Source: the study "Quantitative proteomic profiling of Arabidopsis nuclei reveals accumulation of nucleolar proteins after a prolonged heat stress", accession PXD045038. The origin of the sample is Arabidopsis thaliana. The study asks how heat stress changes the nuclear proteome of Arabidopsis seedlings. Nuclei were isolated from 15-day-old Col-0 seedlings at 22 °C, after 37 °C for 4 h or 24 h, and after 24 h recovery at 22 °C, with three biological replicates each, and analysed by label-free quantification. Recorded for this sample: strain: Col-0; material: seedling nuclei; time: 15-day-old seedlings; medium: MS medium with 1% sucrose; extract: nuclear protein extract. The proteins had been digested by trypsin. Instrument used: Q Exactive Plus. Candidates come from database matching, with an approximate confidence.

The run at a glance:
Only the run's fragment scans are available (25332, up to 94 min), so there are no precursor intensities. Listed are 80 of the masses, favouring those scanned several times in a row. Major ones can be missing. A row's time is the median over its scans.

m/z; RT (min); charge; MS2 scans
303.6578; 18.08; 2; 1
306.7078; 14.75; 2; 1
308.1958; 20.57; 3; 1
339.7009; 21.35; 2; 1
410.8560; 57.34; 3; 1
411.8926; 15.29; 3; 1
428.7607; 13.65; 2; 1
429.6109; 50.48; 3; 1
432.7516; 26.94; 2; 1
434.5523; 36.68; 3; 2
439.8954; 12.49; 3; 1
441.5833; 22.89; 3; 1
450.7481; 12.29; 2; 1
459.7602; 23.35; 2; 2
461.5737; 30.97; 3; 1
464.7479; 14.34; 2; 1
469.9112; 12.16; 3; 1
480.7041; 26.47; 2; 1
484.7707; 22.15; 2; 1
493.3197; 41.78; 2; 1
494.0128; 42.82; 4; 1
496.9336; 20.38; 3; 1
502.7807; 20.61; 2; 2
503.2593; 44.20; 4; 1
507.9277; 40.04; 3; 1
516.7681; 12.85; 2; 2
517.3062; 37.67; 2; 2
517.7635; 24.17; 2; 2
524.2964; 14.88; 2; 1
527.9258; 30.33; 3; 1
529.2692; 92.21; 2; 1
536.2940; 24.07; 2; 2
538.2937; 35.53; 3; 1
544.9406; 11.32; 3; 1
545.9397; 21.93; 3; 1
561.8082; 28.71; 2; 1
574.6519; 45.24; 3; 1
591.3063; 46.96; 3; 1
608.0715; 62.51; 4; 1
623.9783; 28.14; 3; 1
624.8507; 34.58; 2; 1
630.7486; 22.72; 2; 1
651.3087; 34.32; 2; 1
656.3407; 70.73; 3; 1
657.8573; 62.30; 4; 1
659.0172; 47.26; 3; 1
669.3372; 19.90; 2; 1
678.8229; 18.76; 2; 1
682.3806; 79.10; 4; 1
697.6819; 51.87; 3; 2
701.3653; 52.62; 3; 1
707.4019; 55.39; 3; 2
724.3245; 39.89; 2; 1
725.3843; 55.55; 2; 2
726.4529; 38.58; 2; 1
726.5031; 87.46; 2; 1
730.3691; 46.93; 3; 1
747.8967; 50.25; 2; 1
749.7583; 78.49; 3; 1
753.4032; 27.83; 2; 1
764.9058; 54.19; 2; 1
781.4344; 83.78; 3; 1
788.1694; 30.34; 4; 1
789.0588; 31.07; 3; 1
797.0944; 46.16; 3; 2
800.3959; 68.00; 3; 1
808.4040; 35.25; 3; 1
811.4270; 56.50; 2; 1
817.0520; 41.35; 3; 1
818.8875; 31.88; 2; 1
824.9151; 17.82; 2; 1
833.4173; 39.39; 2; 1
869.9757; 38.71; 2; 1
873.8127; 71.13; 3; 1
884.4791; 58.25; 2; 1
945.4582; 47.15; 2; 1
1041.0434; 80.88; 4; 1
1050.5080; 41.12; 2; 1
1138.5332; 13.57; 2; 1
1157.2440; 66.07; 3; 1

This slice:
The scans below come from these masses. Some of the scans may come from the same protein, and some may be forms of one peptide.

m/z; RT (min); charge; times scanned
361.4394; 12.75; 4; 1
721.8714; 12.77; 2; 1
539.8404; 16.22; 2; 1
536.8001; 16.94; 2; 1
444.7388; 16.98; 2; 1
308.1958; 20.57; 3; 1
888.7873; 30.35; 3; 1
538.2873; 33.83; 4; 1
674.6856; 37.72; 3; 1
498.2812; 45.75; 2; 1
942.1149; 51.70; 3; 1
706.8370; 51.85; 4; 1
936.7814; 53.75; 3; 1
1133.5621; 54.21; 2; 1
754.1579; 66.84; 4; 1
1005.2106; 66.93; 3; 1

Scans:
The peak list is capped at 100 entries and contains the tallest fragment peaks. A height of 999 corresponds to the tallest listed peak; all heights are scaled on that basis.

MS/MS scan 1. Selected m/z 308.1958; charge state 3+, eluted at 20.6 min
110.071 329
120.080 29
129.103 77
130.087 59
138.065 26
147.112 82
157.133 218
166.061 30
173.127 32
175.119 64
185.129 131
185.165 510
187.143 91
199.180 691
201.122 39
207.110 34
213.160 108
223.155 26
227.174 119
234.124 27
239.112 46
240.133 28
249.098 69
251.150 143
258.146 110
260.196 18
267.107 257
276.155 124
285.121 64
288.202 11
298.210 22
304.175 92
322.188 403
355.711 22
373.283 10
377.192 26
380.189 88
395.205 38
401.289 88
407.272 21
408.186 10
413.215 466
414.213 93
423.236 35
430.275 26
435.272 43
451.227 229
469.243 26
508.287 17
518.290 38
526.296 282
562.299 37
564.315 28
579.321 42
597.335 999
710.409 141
Labelled peaks: 110.071: immonium H; 129.103: y1-H2O; 130.087: y1-NH3; 147.112: y1; 157.133: IA-CO internal; 185.129: IA internal; 185.165: a2; 199.180: LI-CO internal; 207.110: y3^2; 213.160: b2; 223.155: LH-CO internal; 227.174: LI internal; 239.112: HE-CO internal; 249.098: HE-H2O internal; 251.150: LH internal; 258.146: y2-H2O; 267.107: HE internal; 276.155: y2; 298.210: LIA internal; 322.188: ALH internal; 355.711: y6^2; 380.189: LHE internal; 395.205: y3-H2O; 413.215: y3; 435.272: IALH internal; 451.227: ALHE internal; 508.287: y4-H2O; 526.296: y4; 579.321: y5-H2O; 597.335: y5; 710.409: y6
Best hit: VLIALHEK
Estimated confidence: very high, 99%
Lower-ranked matches: nothing close
Source protein: Glutathione S-transferase F2 (GSTF2, P46422) (or a close relative)

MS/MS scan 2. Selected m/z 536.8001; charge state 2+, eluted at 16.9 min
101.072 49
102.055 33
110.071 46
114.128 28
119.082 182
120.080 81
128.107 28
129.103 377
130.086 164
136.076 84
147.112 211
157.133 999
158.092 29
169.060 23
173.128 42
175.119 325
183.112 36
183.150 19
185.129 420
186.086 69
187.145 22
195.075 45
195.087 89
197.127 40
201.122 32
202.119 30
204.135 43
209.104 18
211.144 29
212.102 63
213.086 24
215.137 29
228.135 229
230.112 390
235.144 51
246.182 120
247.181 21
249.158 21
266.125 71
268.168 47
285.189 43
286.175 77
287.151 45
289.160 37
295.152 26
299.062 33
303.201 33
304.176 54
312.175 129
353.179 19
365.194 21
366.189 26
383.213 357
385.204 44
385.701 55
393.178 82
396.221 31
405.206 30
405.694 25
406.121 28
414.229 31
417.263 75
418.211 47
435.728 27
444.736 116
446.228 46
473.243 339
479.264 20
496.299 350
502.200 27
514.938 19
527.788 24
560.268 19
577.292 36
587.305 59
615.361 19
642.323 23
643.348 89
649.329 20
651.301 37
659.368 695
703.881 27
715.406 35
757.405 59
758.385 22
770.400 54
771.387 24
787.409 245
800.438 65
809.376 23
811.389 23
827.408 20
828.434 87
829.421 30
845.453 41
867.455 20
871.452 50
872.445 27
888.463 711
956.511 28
Labelled peaks: 101.072: immonium Q; 110.071: immonium H; 136.076: immonium Y; 157.133: a2; 158.092: y1-NH3; 175.119: y1; 185.129: b2; 187.145: IT-CO internal; 197.127: IT-H2O internal; 202.119: TQ-CO internal; 209.104: AH internal; 212.102: TQ-H2O internal; 215.137: IT internal; 230.112: TQ internal; 268.168: b3-H2O; 286.175: b3; 295.152: y2-NH3; 312.175: y2; 366.189: y3-NH3; 383.213: y3; 385.701: y6-NH3^2; 396.221: b4-H2O; 414.229: b4; 435.728: y7-H2O^2; 444.736: y7^2; 479.264: y4-NH3; 496.299: y4; 527.788: precursor-H2O^2; 560.268: b5-NH3; 577.292: b5; 642.323: y5-NH3; 659.368: y5; 770.400: y6-NH3; 787.409: y6; 871.452: y7-NH3; 888.463: y7
Best hit: AITQYIAHR
Estimated confidence: very high, 99%
Lower-ranked matches: nothing close
Source protein: Glutathione S-transferase F2 (GSTF2, P46422) (or a close relative)

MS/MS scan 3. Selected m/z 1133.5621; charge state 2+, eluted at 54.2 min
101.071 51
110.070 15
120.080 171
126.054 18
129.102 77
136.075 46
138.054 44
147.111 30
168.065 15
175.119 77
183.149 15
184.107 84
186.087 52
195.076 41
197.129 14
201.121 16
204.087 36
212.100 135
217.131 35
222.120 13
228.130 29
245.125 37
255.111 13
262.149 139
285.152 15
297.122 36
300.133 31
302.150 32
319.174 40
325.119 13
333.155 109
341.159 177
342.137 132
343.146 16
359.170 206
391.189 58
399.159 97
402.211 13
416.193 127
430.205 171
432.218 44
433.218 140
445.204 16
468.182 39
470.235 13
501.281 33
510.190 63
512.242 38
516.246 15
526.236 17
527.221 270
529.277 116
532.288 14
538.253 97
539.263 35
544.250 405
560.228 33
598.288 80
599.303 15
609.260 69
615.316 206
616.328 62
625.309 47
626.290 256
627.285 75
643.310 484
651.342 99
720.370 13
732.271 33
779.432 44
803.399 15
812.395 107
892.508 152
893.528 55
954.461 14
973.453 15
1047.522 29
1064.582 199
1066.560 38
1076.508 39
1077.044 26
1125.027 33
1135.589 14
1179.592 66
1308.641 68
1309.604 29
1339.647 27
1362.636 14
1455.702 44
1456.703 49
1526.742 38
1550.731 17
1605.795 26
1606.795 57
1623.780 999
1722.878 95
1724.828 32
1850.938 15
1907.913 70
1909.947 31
Labelled peaks: 101.071: immonium Q; 120.080: immonium F; 175.119: y1; 184.107: a2; 186.087: GQ internal; 195.076: b2-NH3; 197.129: VP internal; 212.100: b2; 228.130: QV internal; 245.125: y2-NH3; 262.149: y2; 285.152: GQV internal; 302.150: PFG internal; 333.155: FGQ internal; 341.159: b3-H2O; 342.137: b3-NH3; 359.170: b3; 391.189: y3; 399.159: b4-NH3; 416.193: b4; 430.205: PFGQ internal; 432.218: FGQV internal; 445.204: PAFE internal; 526.236: b5-H2O; 527.221: b5-NH3; 538.253: y4; 544.250: b5; 560.228: PAFED internal; 625.309: b6-H2O; 626.290: b6-NH3; 643.310: b6; 651.342: y5; 779.432: y6; 803.399: y14-H2O^2; 812.395: y14^2; 892.508: y7; 954.461: y17^2; 1047.522: y9-NH3; 1064.582: y9; 1125.027: precursor-NH3^2; 1179.592: y10; 1308.641: y11; 1455.702: y12; 1456.703: y12 13C; 1526.742: y13; 1605.795: y14-H2O; 1606.795: y14-NH3; 1623.780: y14; 1722.878: y15; 1850.938: y16; 1907.913: y17
Best hit: NPFGQVPAFEDGDLKLFESR
Estimated confidence: very high, 99%
Lower-ranked matches: nothing close
Source protein: Glutathione S-transferase F2 (GSTF2, P46422) (or a close relative)

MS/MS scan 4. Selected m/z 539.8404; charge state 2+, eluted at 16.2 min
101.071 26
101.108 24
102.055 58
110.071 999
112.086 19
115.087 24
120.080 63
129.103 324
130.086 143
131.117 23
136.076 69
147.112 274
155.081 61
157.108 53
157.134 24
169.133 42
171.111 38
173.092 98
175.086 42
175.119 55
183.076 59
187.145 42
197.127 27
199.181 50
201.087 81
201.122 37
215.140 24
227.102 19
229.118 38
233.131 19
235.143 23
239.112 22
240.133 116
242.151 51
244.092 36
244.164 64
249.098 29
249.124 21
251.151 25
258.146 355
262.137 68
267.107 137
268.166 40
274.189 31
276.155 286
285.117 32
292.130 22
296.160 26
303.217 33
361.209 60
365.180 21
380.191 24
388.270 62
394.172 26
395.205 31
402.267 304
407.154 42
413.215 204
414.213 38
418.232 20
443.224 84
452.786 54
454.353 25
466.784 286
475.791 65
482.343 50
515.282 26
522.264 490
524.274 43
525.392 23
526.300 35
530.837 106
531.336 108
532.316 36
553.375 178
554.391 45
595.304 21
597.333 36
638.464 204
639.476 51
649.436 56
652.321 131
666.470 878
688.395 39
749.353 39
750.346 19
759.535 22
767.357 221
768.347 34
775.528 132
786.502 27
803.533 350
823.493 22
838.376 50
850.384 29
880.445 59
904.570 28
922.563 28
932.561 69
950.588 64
Relative to scan 1, this peptide measures about 156.10 Da heavier. The peaks in common include scan 1's y1, y2, y3, y4 and y5.
Labelled peaks: 101.108: immonium K; 102.055: immonium E; 110.071: immonium H; 112.086: immonium R-NH3; 129.103: y1-H2O; 130.086: y1-NH3; 147.112: y1; 239.112: HE-CO internal; 249.098: HE-H2O internal; 251.151: LH internal; 258.146: y2-H2O; 267.107: HE internal; 276.155: y2; 380.191: LHE internal; 395.205: y3-H2O; 402.267: b7^2; 413.215: y3; 452.786: y8-H2O^2; 466.784: b8^2; 482.343: b4; 526.300: y4; 530.837: precursor-H2O^2; 531.336: precursor-NH3^2; 553.375: b5; 597.333: y5; 638.464: a6; 649.436: b6-NH3; 666.470: b6; 775.528: a7; 786.502: b7-NH3; 803.533: b7; 823.493: y7; 904.570: y8-H2O; 922.563: y8; 932.561: b8
Best hit: RVLIALHEK
Estimated confidence: very high, 99%
Lower-ranked matches: nothing close
Source protein: Glutathione S-transferase F2 (GSTF2, P46422) (or a close relative)

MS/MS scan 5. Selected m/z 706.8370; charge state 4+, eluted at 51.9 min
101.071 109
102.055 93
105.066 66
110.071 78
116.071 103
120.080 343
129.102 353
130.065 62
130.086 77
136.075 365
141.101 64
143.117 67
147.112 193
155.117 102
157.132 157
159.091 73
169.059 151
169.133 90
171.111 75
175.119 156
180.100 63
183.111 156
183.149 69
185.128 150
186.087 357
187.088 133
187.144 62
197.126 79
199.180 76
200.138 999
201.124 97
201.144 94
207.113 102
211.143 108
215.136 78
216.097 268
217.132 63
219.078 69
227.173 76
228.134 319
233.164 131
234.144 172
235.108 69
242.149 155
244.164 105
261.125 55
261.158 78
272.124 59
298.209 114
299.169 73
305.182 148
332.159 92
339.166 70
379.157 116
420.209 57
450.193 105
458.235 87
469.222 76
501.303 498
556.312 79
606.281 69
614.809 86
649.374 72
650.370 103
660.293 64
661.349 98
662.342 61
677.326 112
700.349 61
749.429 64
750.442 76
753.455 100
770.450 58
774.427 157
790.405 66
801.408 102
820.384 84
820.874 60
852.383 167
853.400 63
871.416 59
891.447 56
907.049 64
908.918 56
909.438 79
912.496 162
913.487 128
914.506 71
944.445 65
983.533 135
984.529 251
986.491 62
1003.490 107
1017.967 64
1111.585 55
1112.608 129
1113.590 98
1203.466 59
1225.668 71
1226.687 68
Labelled peaks: 101.071: immonium Q; 102.055: immonium E; 110.071: immonium H; 120.080: immonium F; 129.102: y1-H2O; 130.086: y1-NH3; 136.075: immonium Y; 147.112: y1; 200.138: a2; 201.144: a2 13C; 228.134: b2; 234.144: y2; 242.149: y5-H2O^2; 305.182: y3; 379.157: SQY internal; 450.193: SQYA internal; 501.303: y5; 606.281: b5; 660.293: b6-NH3; 677.326: b6; 790.405: b7; 820.384: y15-CH4SO^2; 852.383: y15^2; 891.447: y8; 908.918: y16^2; 944.445: y17^2; 1017.967: y18^2
Best hit: NISQYAIM[Oxidation]AIGM[Oxidation]QVEDHQFDPVASK
Estimated confidence: very high, 99%
Lower-ranked matches: nothing close
Source protein: Glutathione S-transferase F2 (GSTF2, P46422)

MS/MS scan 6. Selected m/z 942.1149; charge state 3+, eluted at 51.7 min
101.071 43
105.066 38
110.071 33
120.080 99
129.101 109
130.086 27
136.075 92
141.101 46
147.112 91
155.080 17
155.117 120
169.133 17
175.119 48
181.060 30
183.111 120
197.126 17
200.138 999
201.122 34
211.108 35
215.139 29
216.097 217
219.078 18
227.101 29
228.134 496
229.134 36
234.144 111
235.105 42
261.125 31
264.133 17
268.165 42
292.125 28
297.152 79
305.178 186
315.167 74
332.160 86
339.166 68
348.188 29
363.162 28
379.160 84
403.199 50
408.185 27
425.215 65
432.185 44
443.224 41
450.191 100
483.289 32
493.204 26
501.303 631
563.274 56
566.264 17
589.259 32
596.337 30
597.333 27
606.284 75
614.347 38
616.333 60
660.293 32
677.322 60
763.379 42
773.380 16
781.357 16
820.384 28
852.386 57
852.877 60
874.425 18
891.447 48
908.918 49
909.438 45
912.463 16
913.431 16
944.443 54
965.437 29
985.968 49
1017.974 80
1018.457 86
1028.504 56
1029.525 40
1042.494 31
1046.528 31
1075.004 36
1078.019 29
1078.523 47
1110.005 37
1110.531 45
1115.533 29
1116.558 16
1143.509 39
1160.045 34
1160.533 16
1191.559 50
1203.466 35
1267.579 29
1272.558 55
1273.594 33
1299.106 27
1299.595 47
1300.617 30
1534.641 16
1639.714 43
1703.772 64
The same neutral mass as scan 5, at another charge and at about the same time. The peaks in common include scan 5's y2, y3, y5, y8, y15^2, y16^2, y17^2 and y18^2.
Labelled peaks: 101.071: immonium Q; 110.071: immonium H; 120.080: immonium F; 129.101: y1-H2O; 130.086: y1-NH3; 136.075: immonium Y; 147.112: y1; 169.133: PV-CO internal; 183.111: IS-H2O internal; 197.126: PV internal; 200.138: a2; 201.122: IS internal; 211.108: b2-NH3; 216.097: SQ internal; 219.078: M[Oxidation]A internal; 228.134: b2; 234.144: y2; 261.125: IM[Oxidation] internal; 268.165: PVA internal; 297.152: b3-H2O; 305.178: y3; 315.167: b3; 332.160: AIM[Oxidation] internal; 348.188: YAI internal; 379.160: SQY internal; 403.199: AIM[Oxidation]A internal; 425.215: b4-H2O; 443.224: b4; 483.289: y5-H2O; 501.303: y5; 563.274: y10-H2O^2; 589.259: b5-NH3; 606.284: b5; 616.333: y6; 660.293: b6-NH3; 677.322: b6; 773.380: b7-NH3; 820.384: y15-CH4SO^2; 852.386: y15^2; 874.425: y8-NH3; 891.447: y8; 908.918: y16^2; 944.443: y17^2; 985.968: y18-CH4SO^2; 1017.974: y18^2; 1028.504: y9; 1191.559: y21^2; 1299.106: y23^2; 1703.772: y15
Best hit: NISQYAIM[Oxidation]AIGM[Oxidation]QVEDHQFDPVASK
Estimated confidence: very high, 99%
Lower-ranked matches: nothing close
Source protein: Glutathione S-transferase F2 (GSTF2, P46422)

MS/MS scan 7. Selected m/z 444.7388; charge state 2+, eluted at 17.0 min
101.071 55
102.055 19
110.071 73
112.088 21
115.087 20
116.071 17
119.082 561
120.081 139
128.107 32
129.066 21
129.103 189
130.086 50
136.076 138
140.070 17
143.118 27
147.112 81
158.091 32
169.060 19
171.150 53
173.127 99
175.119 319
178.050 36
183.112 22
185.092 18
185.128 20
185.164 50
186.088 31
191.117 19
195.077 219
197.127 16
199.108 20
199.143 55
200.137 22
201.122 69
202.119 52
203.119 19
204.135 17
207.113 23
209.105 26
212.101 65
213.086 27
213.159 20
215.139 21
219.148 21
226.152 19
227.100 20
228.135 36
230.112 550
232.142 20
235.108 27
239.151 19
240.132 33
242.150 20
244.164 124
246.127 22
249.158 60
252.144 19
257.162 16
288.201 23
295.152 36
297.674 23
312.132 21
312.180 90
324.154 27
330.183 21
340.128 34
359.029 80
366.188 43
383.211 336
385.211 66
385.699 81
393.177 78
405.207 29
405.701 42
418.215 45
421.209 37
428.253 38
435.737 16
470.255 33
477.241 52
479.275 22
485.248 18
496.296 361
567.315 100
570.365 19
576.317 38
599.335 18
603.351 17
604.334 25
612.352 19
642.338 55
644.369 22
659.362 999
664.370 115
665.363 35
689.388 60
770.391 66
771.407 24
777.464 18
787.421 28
Relative to scan 2, the neutral mass is about 184.12 Da lighter. The peaks in common include that scan's y1, y2, y3, y4, y5 and y6. Moved by the same mass: that scan's b4 to 230.112 (b2 here), b5 to 393.177 (b3 here).
Labelled peaks: 101.071: immonium Q; 110.071: immonium H; 112.088: immonium R-NH3; 136.076: immonium Y; 158.091: y1-NH3; 175.119: y1; 185.128: IA internal; 202.119: a2; 209.105: AH internal; 212.101: b2-H2O; 213.086: b2-NH3; 230.112: b2; 295.152: y2-NH3; 312.180: y2; 330.183: y5^2; 366.188: y3-NH3; 383.211: y3; 385.699: y6-NH3^2; 393.177: b3; 435.737: precursor-H2O^2; 479.275: y4-NH3; 485.248: YIAH internal; 496.296: y4; 642.338: y5-NH3; 659.362: y5; 770.391: y6-NH3; 787.421: y6
Best hit: TQYIAHR
Estimated confidence: very high, 99%
Lower-ranked matches: nothing close
Source protein: Glutathione S-transferase F2 (GSTF2, P46422) (or a close relative)

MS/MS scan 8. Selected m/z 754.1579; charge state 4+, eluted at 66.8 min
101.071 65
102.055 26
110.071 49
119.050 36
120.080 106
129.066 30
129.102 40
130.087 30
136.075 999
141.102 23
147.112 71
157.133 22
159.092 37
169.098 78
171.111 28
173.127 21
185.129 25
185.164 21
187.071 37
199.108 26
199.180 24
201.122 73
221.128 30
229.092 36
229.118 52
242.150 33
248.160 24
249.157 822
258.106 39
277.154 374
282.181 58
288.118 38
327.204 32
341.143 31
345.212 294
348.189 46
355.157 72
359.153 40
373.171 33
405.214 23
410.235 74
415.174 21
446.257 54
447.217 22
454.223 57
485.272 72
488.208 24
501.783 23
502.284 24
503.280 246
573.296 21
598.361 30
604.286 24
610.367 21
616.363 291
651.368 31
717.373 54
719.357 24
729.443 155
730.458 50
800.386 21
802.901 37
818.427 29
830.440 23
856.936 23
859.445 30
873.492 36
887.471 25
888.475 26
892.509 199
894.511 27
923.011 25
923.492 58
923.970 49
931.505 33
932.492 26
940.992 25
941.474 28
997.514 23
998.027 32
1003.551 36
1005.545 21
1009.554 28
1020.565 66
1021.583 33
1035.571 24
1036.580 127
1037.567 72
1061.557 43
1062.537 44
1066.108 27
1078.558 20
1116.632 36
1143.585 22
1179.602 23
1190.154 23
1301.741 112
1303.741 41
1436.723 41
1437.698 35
Labelled peaks: 101.071: immonium Q; 102.055: immonium E; 110.071: immonium H; 120.080: immonium F; 129.066: AG internal; 129.102: y1-H2O; 130.087: y1-NH3; 136.075: immonium Y; 141.102: PA-CO internal; 147.112: y1; 157.133: LA-CO internal; 169.098: PA internal; 171.111: LG internal; 185.129: LA internal; 187.071: GE internal; 199.108: TP internal; 201.122: DL-CO internal; 229.118: DL internal; 242.150: IQ internal; 248.160: y2; 249.157: a2; 258.106: AGE internal; 277.154: b2; 282.181: IPA internal; 288.118: GET internal; 327.204: y3-H2O; 345.212: y3; 348.189: b3; 359.153: AGET internal; 405.214: b4; 410.235: PAIQ internal; 446.257: y4; 485.272: y5-H2O; 501.783: y9-H2O^2; 502.284: y9-NH3^2; 503.280: y5; 598.361: y6-H2O; 616.363: y6; 651.368: y12^2; 729.443: y7; 800.386: b14^2; 856.936: b15^2; 892.509: y8; 940.992: b17^2; 997.514: b18^2; 1003.551: y9-NH3; 1009.554: y18^2; 1020.565: y9; 1061.557: b19^2; 1066.108: y19^2; 1116.632: y20^2; 1190.154: y21^2; 1301.741: y12
Best hit: YLAGETFTLTDLHHIPAIQYLLGTPTK
Estimated confidence: very high, 99%
Lower-ranked matches: nothing close
Source protein: Glutathione S-transferase F2 (GSTF2, P46422)

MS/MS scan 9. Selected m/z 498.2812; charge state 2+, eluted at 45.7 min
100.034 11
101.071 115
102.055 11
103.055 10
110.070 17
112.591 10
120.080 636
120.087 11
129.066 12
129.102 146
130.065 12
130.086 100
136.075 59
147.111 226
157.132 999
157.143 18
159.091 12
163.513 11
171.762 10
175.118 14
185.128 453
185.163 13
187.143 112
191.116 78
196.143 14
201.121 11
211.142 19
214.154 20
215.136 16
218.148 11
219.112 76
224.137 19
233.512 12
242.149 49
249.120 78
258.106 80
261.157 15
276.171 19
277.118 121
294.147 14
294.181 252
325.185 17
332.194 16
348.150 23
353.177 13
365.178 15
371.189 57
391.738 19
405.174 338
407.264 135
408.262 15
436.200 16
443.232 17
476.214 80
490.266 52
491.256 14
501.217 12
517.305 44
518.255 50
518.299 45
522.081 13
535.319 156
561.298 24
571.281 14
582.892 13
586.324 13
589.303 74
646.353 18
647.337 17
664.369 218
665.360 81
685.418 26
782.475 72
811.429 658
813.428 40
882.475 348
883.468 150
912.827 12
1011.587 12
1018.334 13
Labelled peaks: 101.071: immonium Q; 102.055: immonium E; 120.080: immonium F; 129.102: y1-H2O; 130.086: y1-NH3; 147.111: y1; 157.132: a2; 185.128: b2; 191.116: AF-CO internal; 214.154: QI-CO internal; 219.112: AF internal; 242.149: QI internal; 249.120: FE-CO internal; 258.106: EQ internal; 261.157: IF internal; 276.171: y2-H2O; 277.118: FE internal; 294.181: y2; 332.194: b3; 371.189: EQI internal; 405.174: FEQ internal; 407.264: y3; 443.232: b4-H2O; 476.214: AFEQ internal; 518.299: y4-NH3; 535.319: y4; 561.298: a5; 571.281: b5-H2O; 589.303: b5; 646.353: y5-H2O; 647.337: y5-NH3; 664.369: y5; 811.429: y6; 882.475: y7
Best hit: LAFEQIFK
Estimated confidence: very high, 99%
Lower-ranked matches: nothing close
Source protein: Glutathione S-transferase F2 (GSTF2, P46422)

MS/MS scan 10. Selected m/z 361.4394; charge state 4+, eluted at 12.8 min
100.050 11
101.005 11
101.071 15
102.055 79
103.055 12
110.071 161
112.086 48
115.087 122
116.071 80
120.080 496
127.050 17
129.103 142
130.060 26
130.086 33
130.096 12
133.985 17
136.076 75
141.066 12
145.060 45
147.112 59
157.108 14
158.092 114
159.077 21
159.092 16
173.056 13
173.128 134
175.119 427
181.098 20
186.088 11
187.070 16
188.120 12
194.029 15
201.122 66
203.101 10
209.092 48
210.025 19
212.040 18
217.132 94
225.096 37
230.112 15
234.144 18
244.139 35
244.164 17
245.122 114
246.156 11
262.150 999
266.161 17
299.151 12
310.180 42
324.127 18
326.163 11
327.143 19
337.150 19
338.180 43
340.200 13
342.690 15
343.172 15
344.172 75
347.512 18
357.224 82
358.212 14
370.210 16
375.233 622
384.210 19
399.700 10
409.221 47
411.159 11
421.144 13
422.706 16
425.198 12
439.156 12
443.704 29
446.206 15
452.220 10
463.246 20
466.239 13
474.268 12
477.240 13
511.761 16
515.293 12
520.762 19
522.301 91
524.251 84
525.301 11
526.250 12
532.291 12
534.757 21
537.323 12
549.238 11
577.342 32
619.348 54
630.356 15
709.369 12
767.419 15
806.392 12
Labelled peaks: 102.055: immonium E; 110.071: immonium H; 112.086: immonium R-NH3; 120.080: immonium F; 145.060: a2; 157.108: y1-H2O; 158.092: y1-NH3; 159.077: GE-CO internal; 173.056: b2; 173.128: LS-CO internal; 175.119: y1; 187.070: GE internal; 188.120: y3^2; 201.122: LS internal; 244.139: y2-H2O; 245.122: y2-NH3; 262.150: y2; 266.161: HK internal; 310.180: y5^2; 324.127: GEH internal; 357.224: y3-H2O; 358.212: PFL internal; 375.233: y3; 411.159: a4; 421.144: b4-H2O; 439.156: b4; 452.220: b8-H2O^2; 522.301: y4; 534.757: b9^2; 549.238: b5-H2O; 619.348: y5
Best hit: DGEHKKEPFLSR
Estimated confidence: very high, 99%
Lower-ranked matches: nothing close
Source protein: Glutathione S-transferase F2 (GSTF2, P46422) (or a close relative)

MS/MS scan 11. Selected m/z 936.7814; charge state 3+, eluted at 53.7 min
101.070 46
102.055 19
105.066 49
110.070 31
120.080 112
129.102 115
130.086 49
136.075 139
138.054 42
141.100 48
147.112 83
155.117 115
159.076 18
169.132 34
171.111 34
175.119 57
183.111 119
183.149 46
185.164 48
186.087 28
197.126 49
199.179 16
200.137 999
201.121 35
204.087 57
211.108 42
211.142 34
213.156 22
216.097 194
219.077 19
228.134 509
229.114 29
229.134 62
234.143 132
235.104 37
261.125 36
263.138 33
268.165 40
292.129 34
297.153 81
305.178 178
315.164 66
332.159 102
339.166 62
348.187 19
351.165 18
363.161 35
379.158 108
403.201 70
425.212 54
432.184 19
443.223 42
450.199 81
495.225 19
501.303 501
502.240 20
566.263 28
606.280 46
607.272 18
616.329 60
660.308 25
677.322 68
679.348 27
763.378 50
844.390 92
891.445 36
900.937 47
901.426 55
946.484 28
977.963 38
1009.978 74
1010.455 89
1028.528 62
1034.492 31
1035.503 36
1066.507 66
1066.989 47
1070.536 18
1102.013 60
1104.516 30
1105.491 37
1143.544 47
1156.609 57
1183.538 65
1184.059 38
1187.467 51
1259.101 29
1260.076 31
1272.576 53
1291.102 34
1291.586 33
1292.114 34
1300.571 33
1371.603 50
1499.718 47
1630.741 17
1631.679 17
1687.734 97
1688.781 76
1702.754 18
Against scan 5, the neutral mass is about 16.00 Da lighter. Shared peaks include scan 5's b2, b5, b6, y1, y2, y3, y5 and y8. Moved by the same mass, divided by the ion's charge: scan 5's y15^2 to 844.390, y16^2 to 900.937, y18^2 to 1009.978.
Labelled peaks: 101.070: immonium Q; 102.055: immonium E; 110.070: immonium H; 120.080: immonium F; 129.102: y1-H2O; 130.086: y1-NH3; 136.075: immonium Y; 147.112: y1; 159.076: AS internal; 169.132: PV-CO internal; 171.111: IG internal; 183.111: IS-H2O internal; 197.126: PV internal; 200.137: a2; 201.121: IS internal; 211.108: b2-NH3; 216.097: SQ internal; 219.077: M[Oxidation]A internal; 228.134: b2; 234.143: y2; 261.125: IM[Oxidation] internal; 268.165: PVA internal; 292.129: QY internal; 297.153: b3-H2O; 305.178: y3; 315.164: b3; 348.187: YAI internal; 379.158: SQY internal; 403.201: AIM[Oxidation]A internal; 425.212: b4-H2O; 443.223: b4; 450.199: SQYA internal; 495.225: YAIM[Oxidation] internal; 501.303: y5; 606.280: b5; 616.329: y6; 660.308: b6-NH3; 677.322: b6; 844.390: y15^2; 891.445: y8; 900.937: y16^2; 977.963: y18-CH4SO^2; 1009.978: y18^2; 1028.528: y9; 1066.507: y19^2; 1102.013: y20^2; 1143.544: y10; 1183.538: y21^2; 1259.101: y23-CH4SO^2; 1272.576: y11; 1291.102: y23^2; 1499.718: y13; 1630.741: y14
Best hit: NISQYAIM[Oxidation]AIGMQVEDHQFDPVASK
Estimated confidence: very high, 99%
Lower-ranked matches: nothing close
Source protein: Glutathione S-transferase F2 (GSTF2, P46422)

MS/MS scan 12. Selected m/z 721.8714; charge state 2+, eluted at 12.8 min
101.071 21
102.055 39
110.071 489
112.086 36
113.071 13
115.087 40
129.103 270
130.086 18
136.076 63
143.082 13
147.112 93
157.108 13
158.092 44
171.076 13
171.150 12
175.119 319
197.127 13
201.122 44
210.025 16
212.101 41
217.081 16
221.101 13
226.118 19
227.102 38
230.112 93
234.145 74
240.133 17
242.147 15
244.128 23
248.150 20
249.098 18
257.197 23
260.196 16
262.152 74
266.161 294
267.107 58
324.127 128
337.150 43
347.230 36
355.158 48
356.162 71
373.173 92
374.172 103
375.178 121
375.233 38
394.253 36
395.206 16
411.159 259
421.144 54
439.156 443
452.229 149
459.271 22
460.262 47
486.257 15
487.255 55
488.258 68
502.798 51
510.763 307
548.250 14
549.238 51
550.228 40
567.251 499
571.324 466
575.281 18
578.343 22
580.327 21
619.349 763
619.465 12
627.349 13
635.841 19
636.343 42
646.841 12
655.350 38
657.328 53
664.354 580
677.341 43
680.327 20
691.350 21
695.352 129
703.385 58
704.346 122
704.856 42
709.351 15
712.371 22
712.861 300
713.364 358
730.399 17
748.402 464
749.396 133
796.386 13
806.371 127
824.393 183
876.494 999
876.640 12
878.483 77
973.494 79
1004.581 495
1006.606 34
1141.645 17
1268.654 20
Same neutral mass as scan 10, in a different charge state and at about the same time. Shared peaks include scan 10's b4, y1, y2, y3 and y5.
Labelled peaks: 102.055: immonium E; 110.071: immonium H; 112.086: immonium R-NH3; 157.108: y1-H2O; 158.092: y1-NH3; 175.119: y1; 201.122: LS internal; 227.102: EP internal; 249.098: EH-H2O internal; 257.197: KK internal; 262.152: y2; 266.161: HK internal; 267.107: EH internal; 324.127: GEH internal; 356.162: EPF-H2O internal; 374.172: EPF internal; 375.233: y3; 394.253: HKK internal; 395.206: EHK internal; 411.159: a4; 421.144: b4-H2O; 439.156: b4; 487.255: EPFL internal; 502.798: y8^2; 549.238: b5-H2O; 550.228: b5-NH3; 567.251: b5; 571.324: y9^2; 619.349: y5; 635.841: y10^2; 655.350: y11-H2O^2; 664.354: y11^2; 677.341: b6-H2O; 695.352: b6; 712.861: precursor-H2O^2; 713.364: precursor-NH3^2; 730.399: y6-H2O; 748.402: y6; 806.371: b7-H2O; 824.393: b7; 876.494: y7; 1004.581: y8; 1141.645: y9
Best hit: DGEHKKEPFLSR
Estimated confidence: very high, 99%
Lower-ranked matches: nothing close
Source protein: Glutathione S-transferase F2 (GSTF2, P46422) (or a close relative)

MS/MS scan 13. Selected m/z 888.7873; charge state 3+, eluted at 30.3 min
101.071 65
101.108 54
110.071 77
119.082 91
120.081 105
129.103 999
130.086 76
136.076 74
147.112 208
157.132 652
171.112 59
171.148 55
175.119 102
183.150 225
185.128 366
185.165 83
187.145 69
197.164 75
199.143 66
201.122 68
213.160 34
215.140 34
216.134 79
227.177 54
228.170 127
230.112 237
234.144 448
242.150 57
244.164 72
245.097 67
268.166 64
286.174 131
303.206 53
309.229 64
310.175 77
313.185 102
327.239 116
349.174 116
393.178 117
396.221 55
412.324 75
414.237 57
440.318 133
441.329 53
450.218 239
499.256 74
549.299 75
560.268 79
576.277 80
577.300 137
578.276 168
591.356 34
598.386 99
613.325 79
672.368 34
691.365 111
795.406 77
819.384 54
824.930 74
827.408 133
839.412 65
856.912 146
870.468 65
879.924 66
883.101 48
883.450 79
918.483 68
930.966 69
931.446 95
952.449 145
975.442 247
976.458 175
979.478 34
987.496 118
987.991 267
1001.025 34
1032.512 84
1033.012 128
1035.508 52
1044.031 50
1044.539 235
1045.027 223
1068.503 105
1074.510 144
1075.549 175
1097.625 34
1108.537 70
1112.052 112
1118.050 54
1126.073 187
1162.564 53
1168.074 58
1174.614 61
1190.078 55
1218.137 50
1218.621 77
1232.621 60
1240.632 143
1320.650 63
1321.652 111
Compared with scan 2, this peptide measures about 1591.75 Da heavier. Shared peaks include that scan's b2, b3, b4 and b5. Moved by the same mass, divided by the ion's charge: that scan's y7^2 to 1240.632 (y21^2 here).
Labelled peaks: 101.071: immonium Q; 101.108: immonium K; 110.071: immonium H; 129.103: y1-H2O; 130.086: y1-NH3; 136.076: immonium Y; 147.112: y1; 157.132: a2; 185.128: b2; 216.134: y2-H2O; 234.144: y2; 268.166: b3-H2O; 286.174: b3; 349.174: y3; 393.178: TQY internal; 396.221: b4-H2O; 414.237: b4; 450.218: y4; 549.299: a5; 560.268: b5-NH3; 577.300: b5; 578.276: y5; 672.368: b6-H2O; 691.365: y6; 827.408: y21^3; 883.101: precursor-NH3^3; 918.483: y8; 930.966: b16^2; 952.449: y16^2; 979.478: y17-NH3^2; 987.496: b17^2; 987.991: y17^2; 1035.508: b18-NH3^2; 1044.031: b18^2; 1044.539: y18^2; 1126.073: y19^2; 1190.078: y20^2; 1240.632: y21^2
Best hit: AITQYIAHRYENQGTNLLQTDSK
Estimated confidence: very high, 99%
Lower-ranked matches: nothing close
Source protein: Glutathione S-transferase F2 (GSTF2, P46422)

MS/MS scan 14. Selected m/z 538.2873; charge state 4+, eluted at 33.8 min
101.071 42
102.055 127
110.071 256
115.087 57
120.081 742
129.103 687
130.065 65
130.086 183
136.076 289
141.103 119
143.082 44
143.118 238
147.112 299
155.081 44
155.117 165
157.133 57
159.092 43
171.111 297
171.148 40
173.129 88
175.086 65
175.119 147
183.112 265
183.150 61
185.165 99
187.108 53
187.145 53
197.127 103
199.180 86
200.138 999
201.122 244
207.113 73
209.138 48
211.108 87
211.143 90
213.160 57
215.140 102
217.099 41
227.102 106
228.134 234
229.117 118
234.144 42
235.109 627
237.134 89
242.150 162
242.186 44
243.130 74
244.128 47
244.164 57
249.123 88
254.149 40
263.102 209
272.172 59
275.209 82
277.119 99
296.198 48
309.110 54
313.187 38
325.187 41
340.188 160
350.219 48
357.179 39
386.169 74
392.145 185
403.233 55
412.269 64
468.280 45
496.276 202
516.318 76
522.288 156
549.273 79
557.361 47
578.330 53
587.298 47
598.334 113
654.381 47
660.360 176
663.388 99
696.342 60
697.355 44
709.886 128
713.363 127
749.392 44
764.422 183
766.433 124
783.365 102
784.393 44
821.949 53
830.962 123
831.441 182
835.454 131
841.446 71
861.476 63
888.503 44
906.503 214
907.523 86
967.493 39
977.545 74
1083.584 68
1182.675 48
Labelled peaks: 102.055: immonium E; 110.071: immonium H; 120.081: immonium F; 129.103: y1-H2O; 130.086: y1-NH3; 147.112: y1; 200.138: a2; 211.108: b2-NH3; 228.134: b2; 275.209: y2; 350.219: LVH internal; 357.179: y6^2; 392.145: DFE internal; 412.269: y3; 598.334: y5; 660.360: y11^2; 696.342: y6-NH3; 709.886: y12^2; 713.363: y6; 766.433: y13^2; 821.949: y14-H2O^2; 830.962: y14^2; 831.441: b7; 841.446: y7; 1083.584: y9
Best hit: NLDFELVHVELKDGEHKK
Estimated confidence: very high, 99%
Lower-ranked matches: nothing close
Source protein: Glutathione S-transferase F2 (GSTF2, P46422) (or a close relative)
Probable co-eluting peptide: VAAATFIIDR (2+, m/z 538.81): 175.119: y1; 242.150: b3; 313.187: b4; 403.233: y3; 516.318: y4; 663.388: y5; 906.503: y8; 977.545: y9

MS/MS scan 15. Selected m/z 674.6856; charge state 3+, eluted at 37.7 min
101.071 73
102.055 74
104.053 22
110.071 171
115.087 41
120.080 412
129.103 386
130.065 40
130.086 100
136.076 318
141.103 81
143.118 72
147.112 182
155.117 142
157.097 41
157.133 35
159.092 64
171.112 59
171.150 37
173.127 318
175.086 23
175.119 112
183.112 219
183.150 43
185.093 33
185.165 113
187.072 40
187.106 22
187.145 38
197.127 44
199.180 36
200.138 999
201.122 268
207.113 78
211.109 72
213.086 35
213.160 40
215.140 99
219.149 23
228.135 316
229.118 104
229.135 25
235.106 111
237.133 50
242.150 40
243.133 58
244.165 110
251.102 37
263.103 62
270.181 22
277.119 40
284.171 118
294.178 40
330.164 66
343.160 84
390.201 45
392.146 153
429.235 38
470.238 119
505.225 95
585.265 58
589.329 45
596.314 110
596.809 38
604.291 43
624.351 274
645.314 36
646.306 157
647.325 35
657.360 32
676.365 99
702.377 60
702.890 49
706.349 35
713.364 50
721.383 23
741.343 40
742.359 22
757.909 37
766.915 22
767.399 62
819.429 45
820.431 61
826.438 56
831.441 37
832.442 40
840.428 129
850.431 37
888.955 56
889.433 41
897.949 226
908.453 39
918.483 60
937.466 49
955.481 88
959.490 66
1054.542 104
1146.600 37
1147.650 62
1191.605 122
Relative to scan 14, the neutral mass is about 128.09 Da lighter. Shared peaks include that scan's b2, b7 and y1. Shifted by that mass, divided by the ion's charge: scan 14's y5 to 470.238 (y4 here), y6 to 585.265 (y5 here), y7 to 713.364 (y6 here), y9 to 955.481 (y8 here), y11^2 to 596.314 (y10^2 here).
Labelled peaks: 102.055: immonium E; 110.071: immonium H; 120.080: immonium F; 129.103: y1-H2O; 130.086: y1-NH3; 147.112: y1; 185.165: LV-CO internal; 187.072: GE internal; 200.138: a2; 201.122: LD-CO internal; 207.113: y3^2; 211.109: b2-NH3; 213.160: LV internal; 215.140: EL-CO internal; 228.135: b2; 229.118: LD internal; 235.106: DF-CO internal; 237.133: VH internal; 243.133: EL internal; 263.103: DF internal; 277.119: FE internal; 284.171: y2; 343.160: b3; 390.201: FEL internal; 392.146: DFE internal; 470.238: y4; 505.225: LDFE internal; 585.265: y5; 596.314: y10^2; 702.377: y12^2; 713.364: y6; 757.909: y13-H2O^2; 766.915: y13^2; 826.438: y7; 831.441: b7; 832.442: b7 13C; 840.428: y14^2; 888.955: y15-H2O^2; 889.433: y15-NH3^2; 897.949: y15^2; 937.466: y8-H2O; 955.481: y8; 1054.542: y9; 1191.605: y10
Best hit: NLDFELVHVELKDGEHK
Estimated confidence: very high, 99%
Lower-ranked matches: nothing close
Source protein: Glutathione S-transferase F2 (GSTF2, P46422) (or a close relative)

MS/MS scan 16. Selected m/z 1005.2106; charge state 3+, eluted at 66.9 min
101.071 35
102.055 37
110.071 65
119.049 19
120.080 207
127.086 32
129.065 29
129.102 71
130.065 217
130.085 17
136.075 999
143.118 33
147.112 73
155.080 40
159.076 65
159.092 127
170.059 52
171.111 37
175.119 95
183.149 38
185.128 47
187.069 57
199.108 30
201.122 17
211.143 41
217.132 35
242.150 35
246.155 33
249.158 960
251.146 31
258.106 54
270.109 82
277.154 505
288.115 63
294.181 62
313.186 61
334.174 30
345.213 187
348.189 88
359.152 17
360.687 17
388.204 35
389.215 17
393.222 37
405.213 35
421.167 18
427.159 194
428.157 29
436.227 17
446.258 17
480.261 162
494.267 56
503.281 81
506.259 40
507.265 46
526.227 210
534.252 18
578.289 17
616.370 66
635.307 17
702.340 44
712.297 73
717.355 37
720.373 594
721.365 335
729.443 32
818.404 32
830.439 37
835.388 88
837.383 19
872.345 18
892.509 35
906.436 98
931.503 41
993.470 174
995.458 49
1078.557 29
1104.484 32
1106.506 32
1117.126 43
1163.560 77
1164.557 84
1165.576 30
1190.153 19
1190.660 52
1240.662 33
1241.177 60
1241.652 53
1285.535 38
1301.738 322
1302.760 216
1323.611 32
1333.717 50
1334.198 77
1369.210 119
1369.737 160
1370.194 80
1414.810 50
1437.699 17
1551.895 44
The same neutral mass as scan 8, at another charge and at about the same time. The peaks in common include that scan's y3, y4, y5, y6, y7, y8, y12 and y21^2.
Labelled peaks: 101.071: immonium Q; 102.055: immonium E; 110.071: immonium H; 120.080: immonium F; 129.065: AG internal; 129.102: y1-H2O; 130.085: y1-NH3; 136.075: immonium Y; 143.118: LG-CO internal; 147.112: y1; 159.076: GT internal; 171.111: LG internal; 183.149: IP-CO internal; 185.128: LA internal; 187.069: GE internal; 199.108: TP internal; 211.143: IP internal; 242.150: IQ internal; 249.158: a2; 258.106: AGE internal; 270.109: GET-H2O internal; 277.154: b2; 288.115: GET internal; 313.186: AIQ internal; 345.213: y3; 348.189: b3; 359.152: AGET internal; 388.204: LHH internal; 405.213: b4; 446.258: y4; 503.281: y5; 506.259: a5; 534.252: b5; 616.370: y6; 635.307: b6; 729.443: y7; 892.509: y8; 1190.153: y21^2; 1190.660: y21^2 13C; 1240.662: y22^2; 1301.738: y12; 1333.717: y24^2; 1369.210: y25^2; 1414.810: y13; 1551.895: y14
Best hit: YLAGETFTLTDLHHIPAIQYLLGTPTK
Estimated confidence: very high, 99%
Lower-ranked matches: nothing close
Source protein: Glutathione S-transferase F2 (GSTF2, P46422)

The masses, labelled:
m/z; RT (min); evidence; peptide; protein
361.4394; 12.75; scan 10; DGEHKKEPFLSR; GSTF2 (or a close relative)
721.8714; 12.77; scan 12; DGEHKKEPFLSR; GSTF2 (or a close relative)
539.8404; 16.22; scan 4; RVLIALHEK; GSTF2 (or a close relative)
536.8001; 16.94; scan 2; AITQYIAHR; GSTF2 (or a close relative)
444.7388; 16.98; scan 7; TQYIAHR; GSTF2 (or a close relative)
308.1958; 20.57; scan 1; VLIALHEK; GSTF2 (or a close relative)
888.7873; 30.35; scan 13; AITQYIAHRYENQGTNLLQTDSK; GSTF2
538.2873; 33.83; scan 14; NLDFELVHVELKDGEHKK; GSTF2 (or a close relative)
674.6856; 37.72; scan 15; NLDFELVHVELKDGEHK; GSTF2 (or a close relative)
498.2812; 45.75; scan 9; LAFEQIFK; GSTF2
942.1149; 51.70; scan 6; NISQYAIM[Oxidation]AIGM[Oxidation]QVEDHQFDPVASK; GSTF2
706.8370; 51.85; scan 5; NISQYAIM[Oxidation]AIGM[Oxidation]QVEDHQFDPVASK; GSTF2
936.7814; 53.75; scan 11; NISQYAIM[Oxidation]AIGMQVEDHQFDPVASK; GSTF2
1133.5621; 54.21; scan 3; NPFGQVPAFEDGDLKLFESR; GSTF2 (or a close relative)
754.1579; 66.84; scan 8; YLAGETFTLTDLHHIPAIQYLLGTPTK; GSTF2
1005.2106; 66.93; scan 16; YLAGETFTLTDLHHIPAIQYLLGTPTK; GSTF2

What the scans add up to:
- Scans 1, 2, 3, 4, 5, 6, 7, 8, 9, 10, 11, 12, 13, 14, 15 and 16: 12 peptides of Glutathione S-transferase F2 (GSTF2, P46422). These scans cover residues 17-125 and 160-186 of its 212 residues. 8 of the peptides could also come from a close relative.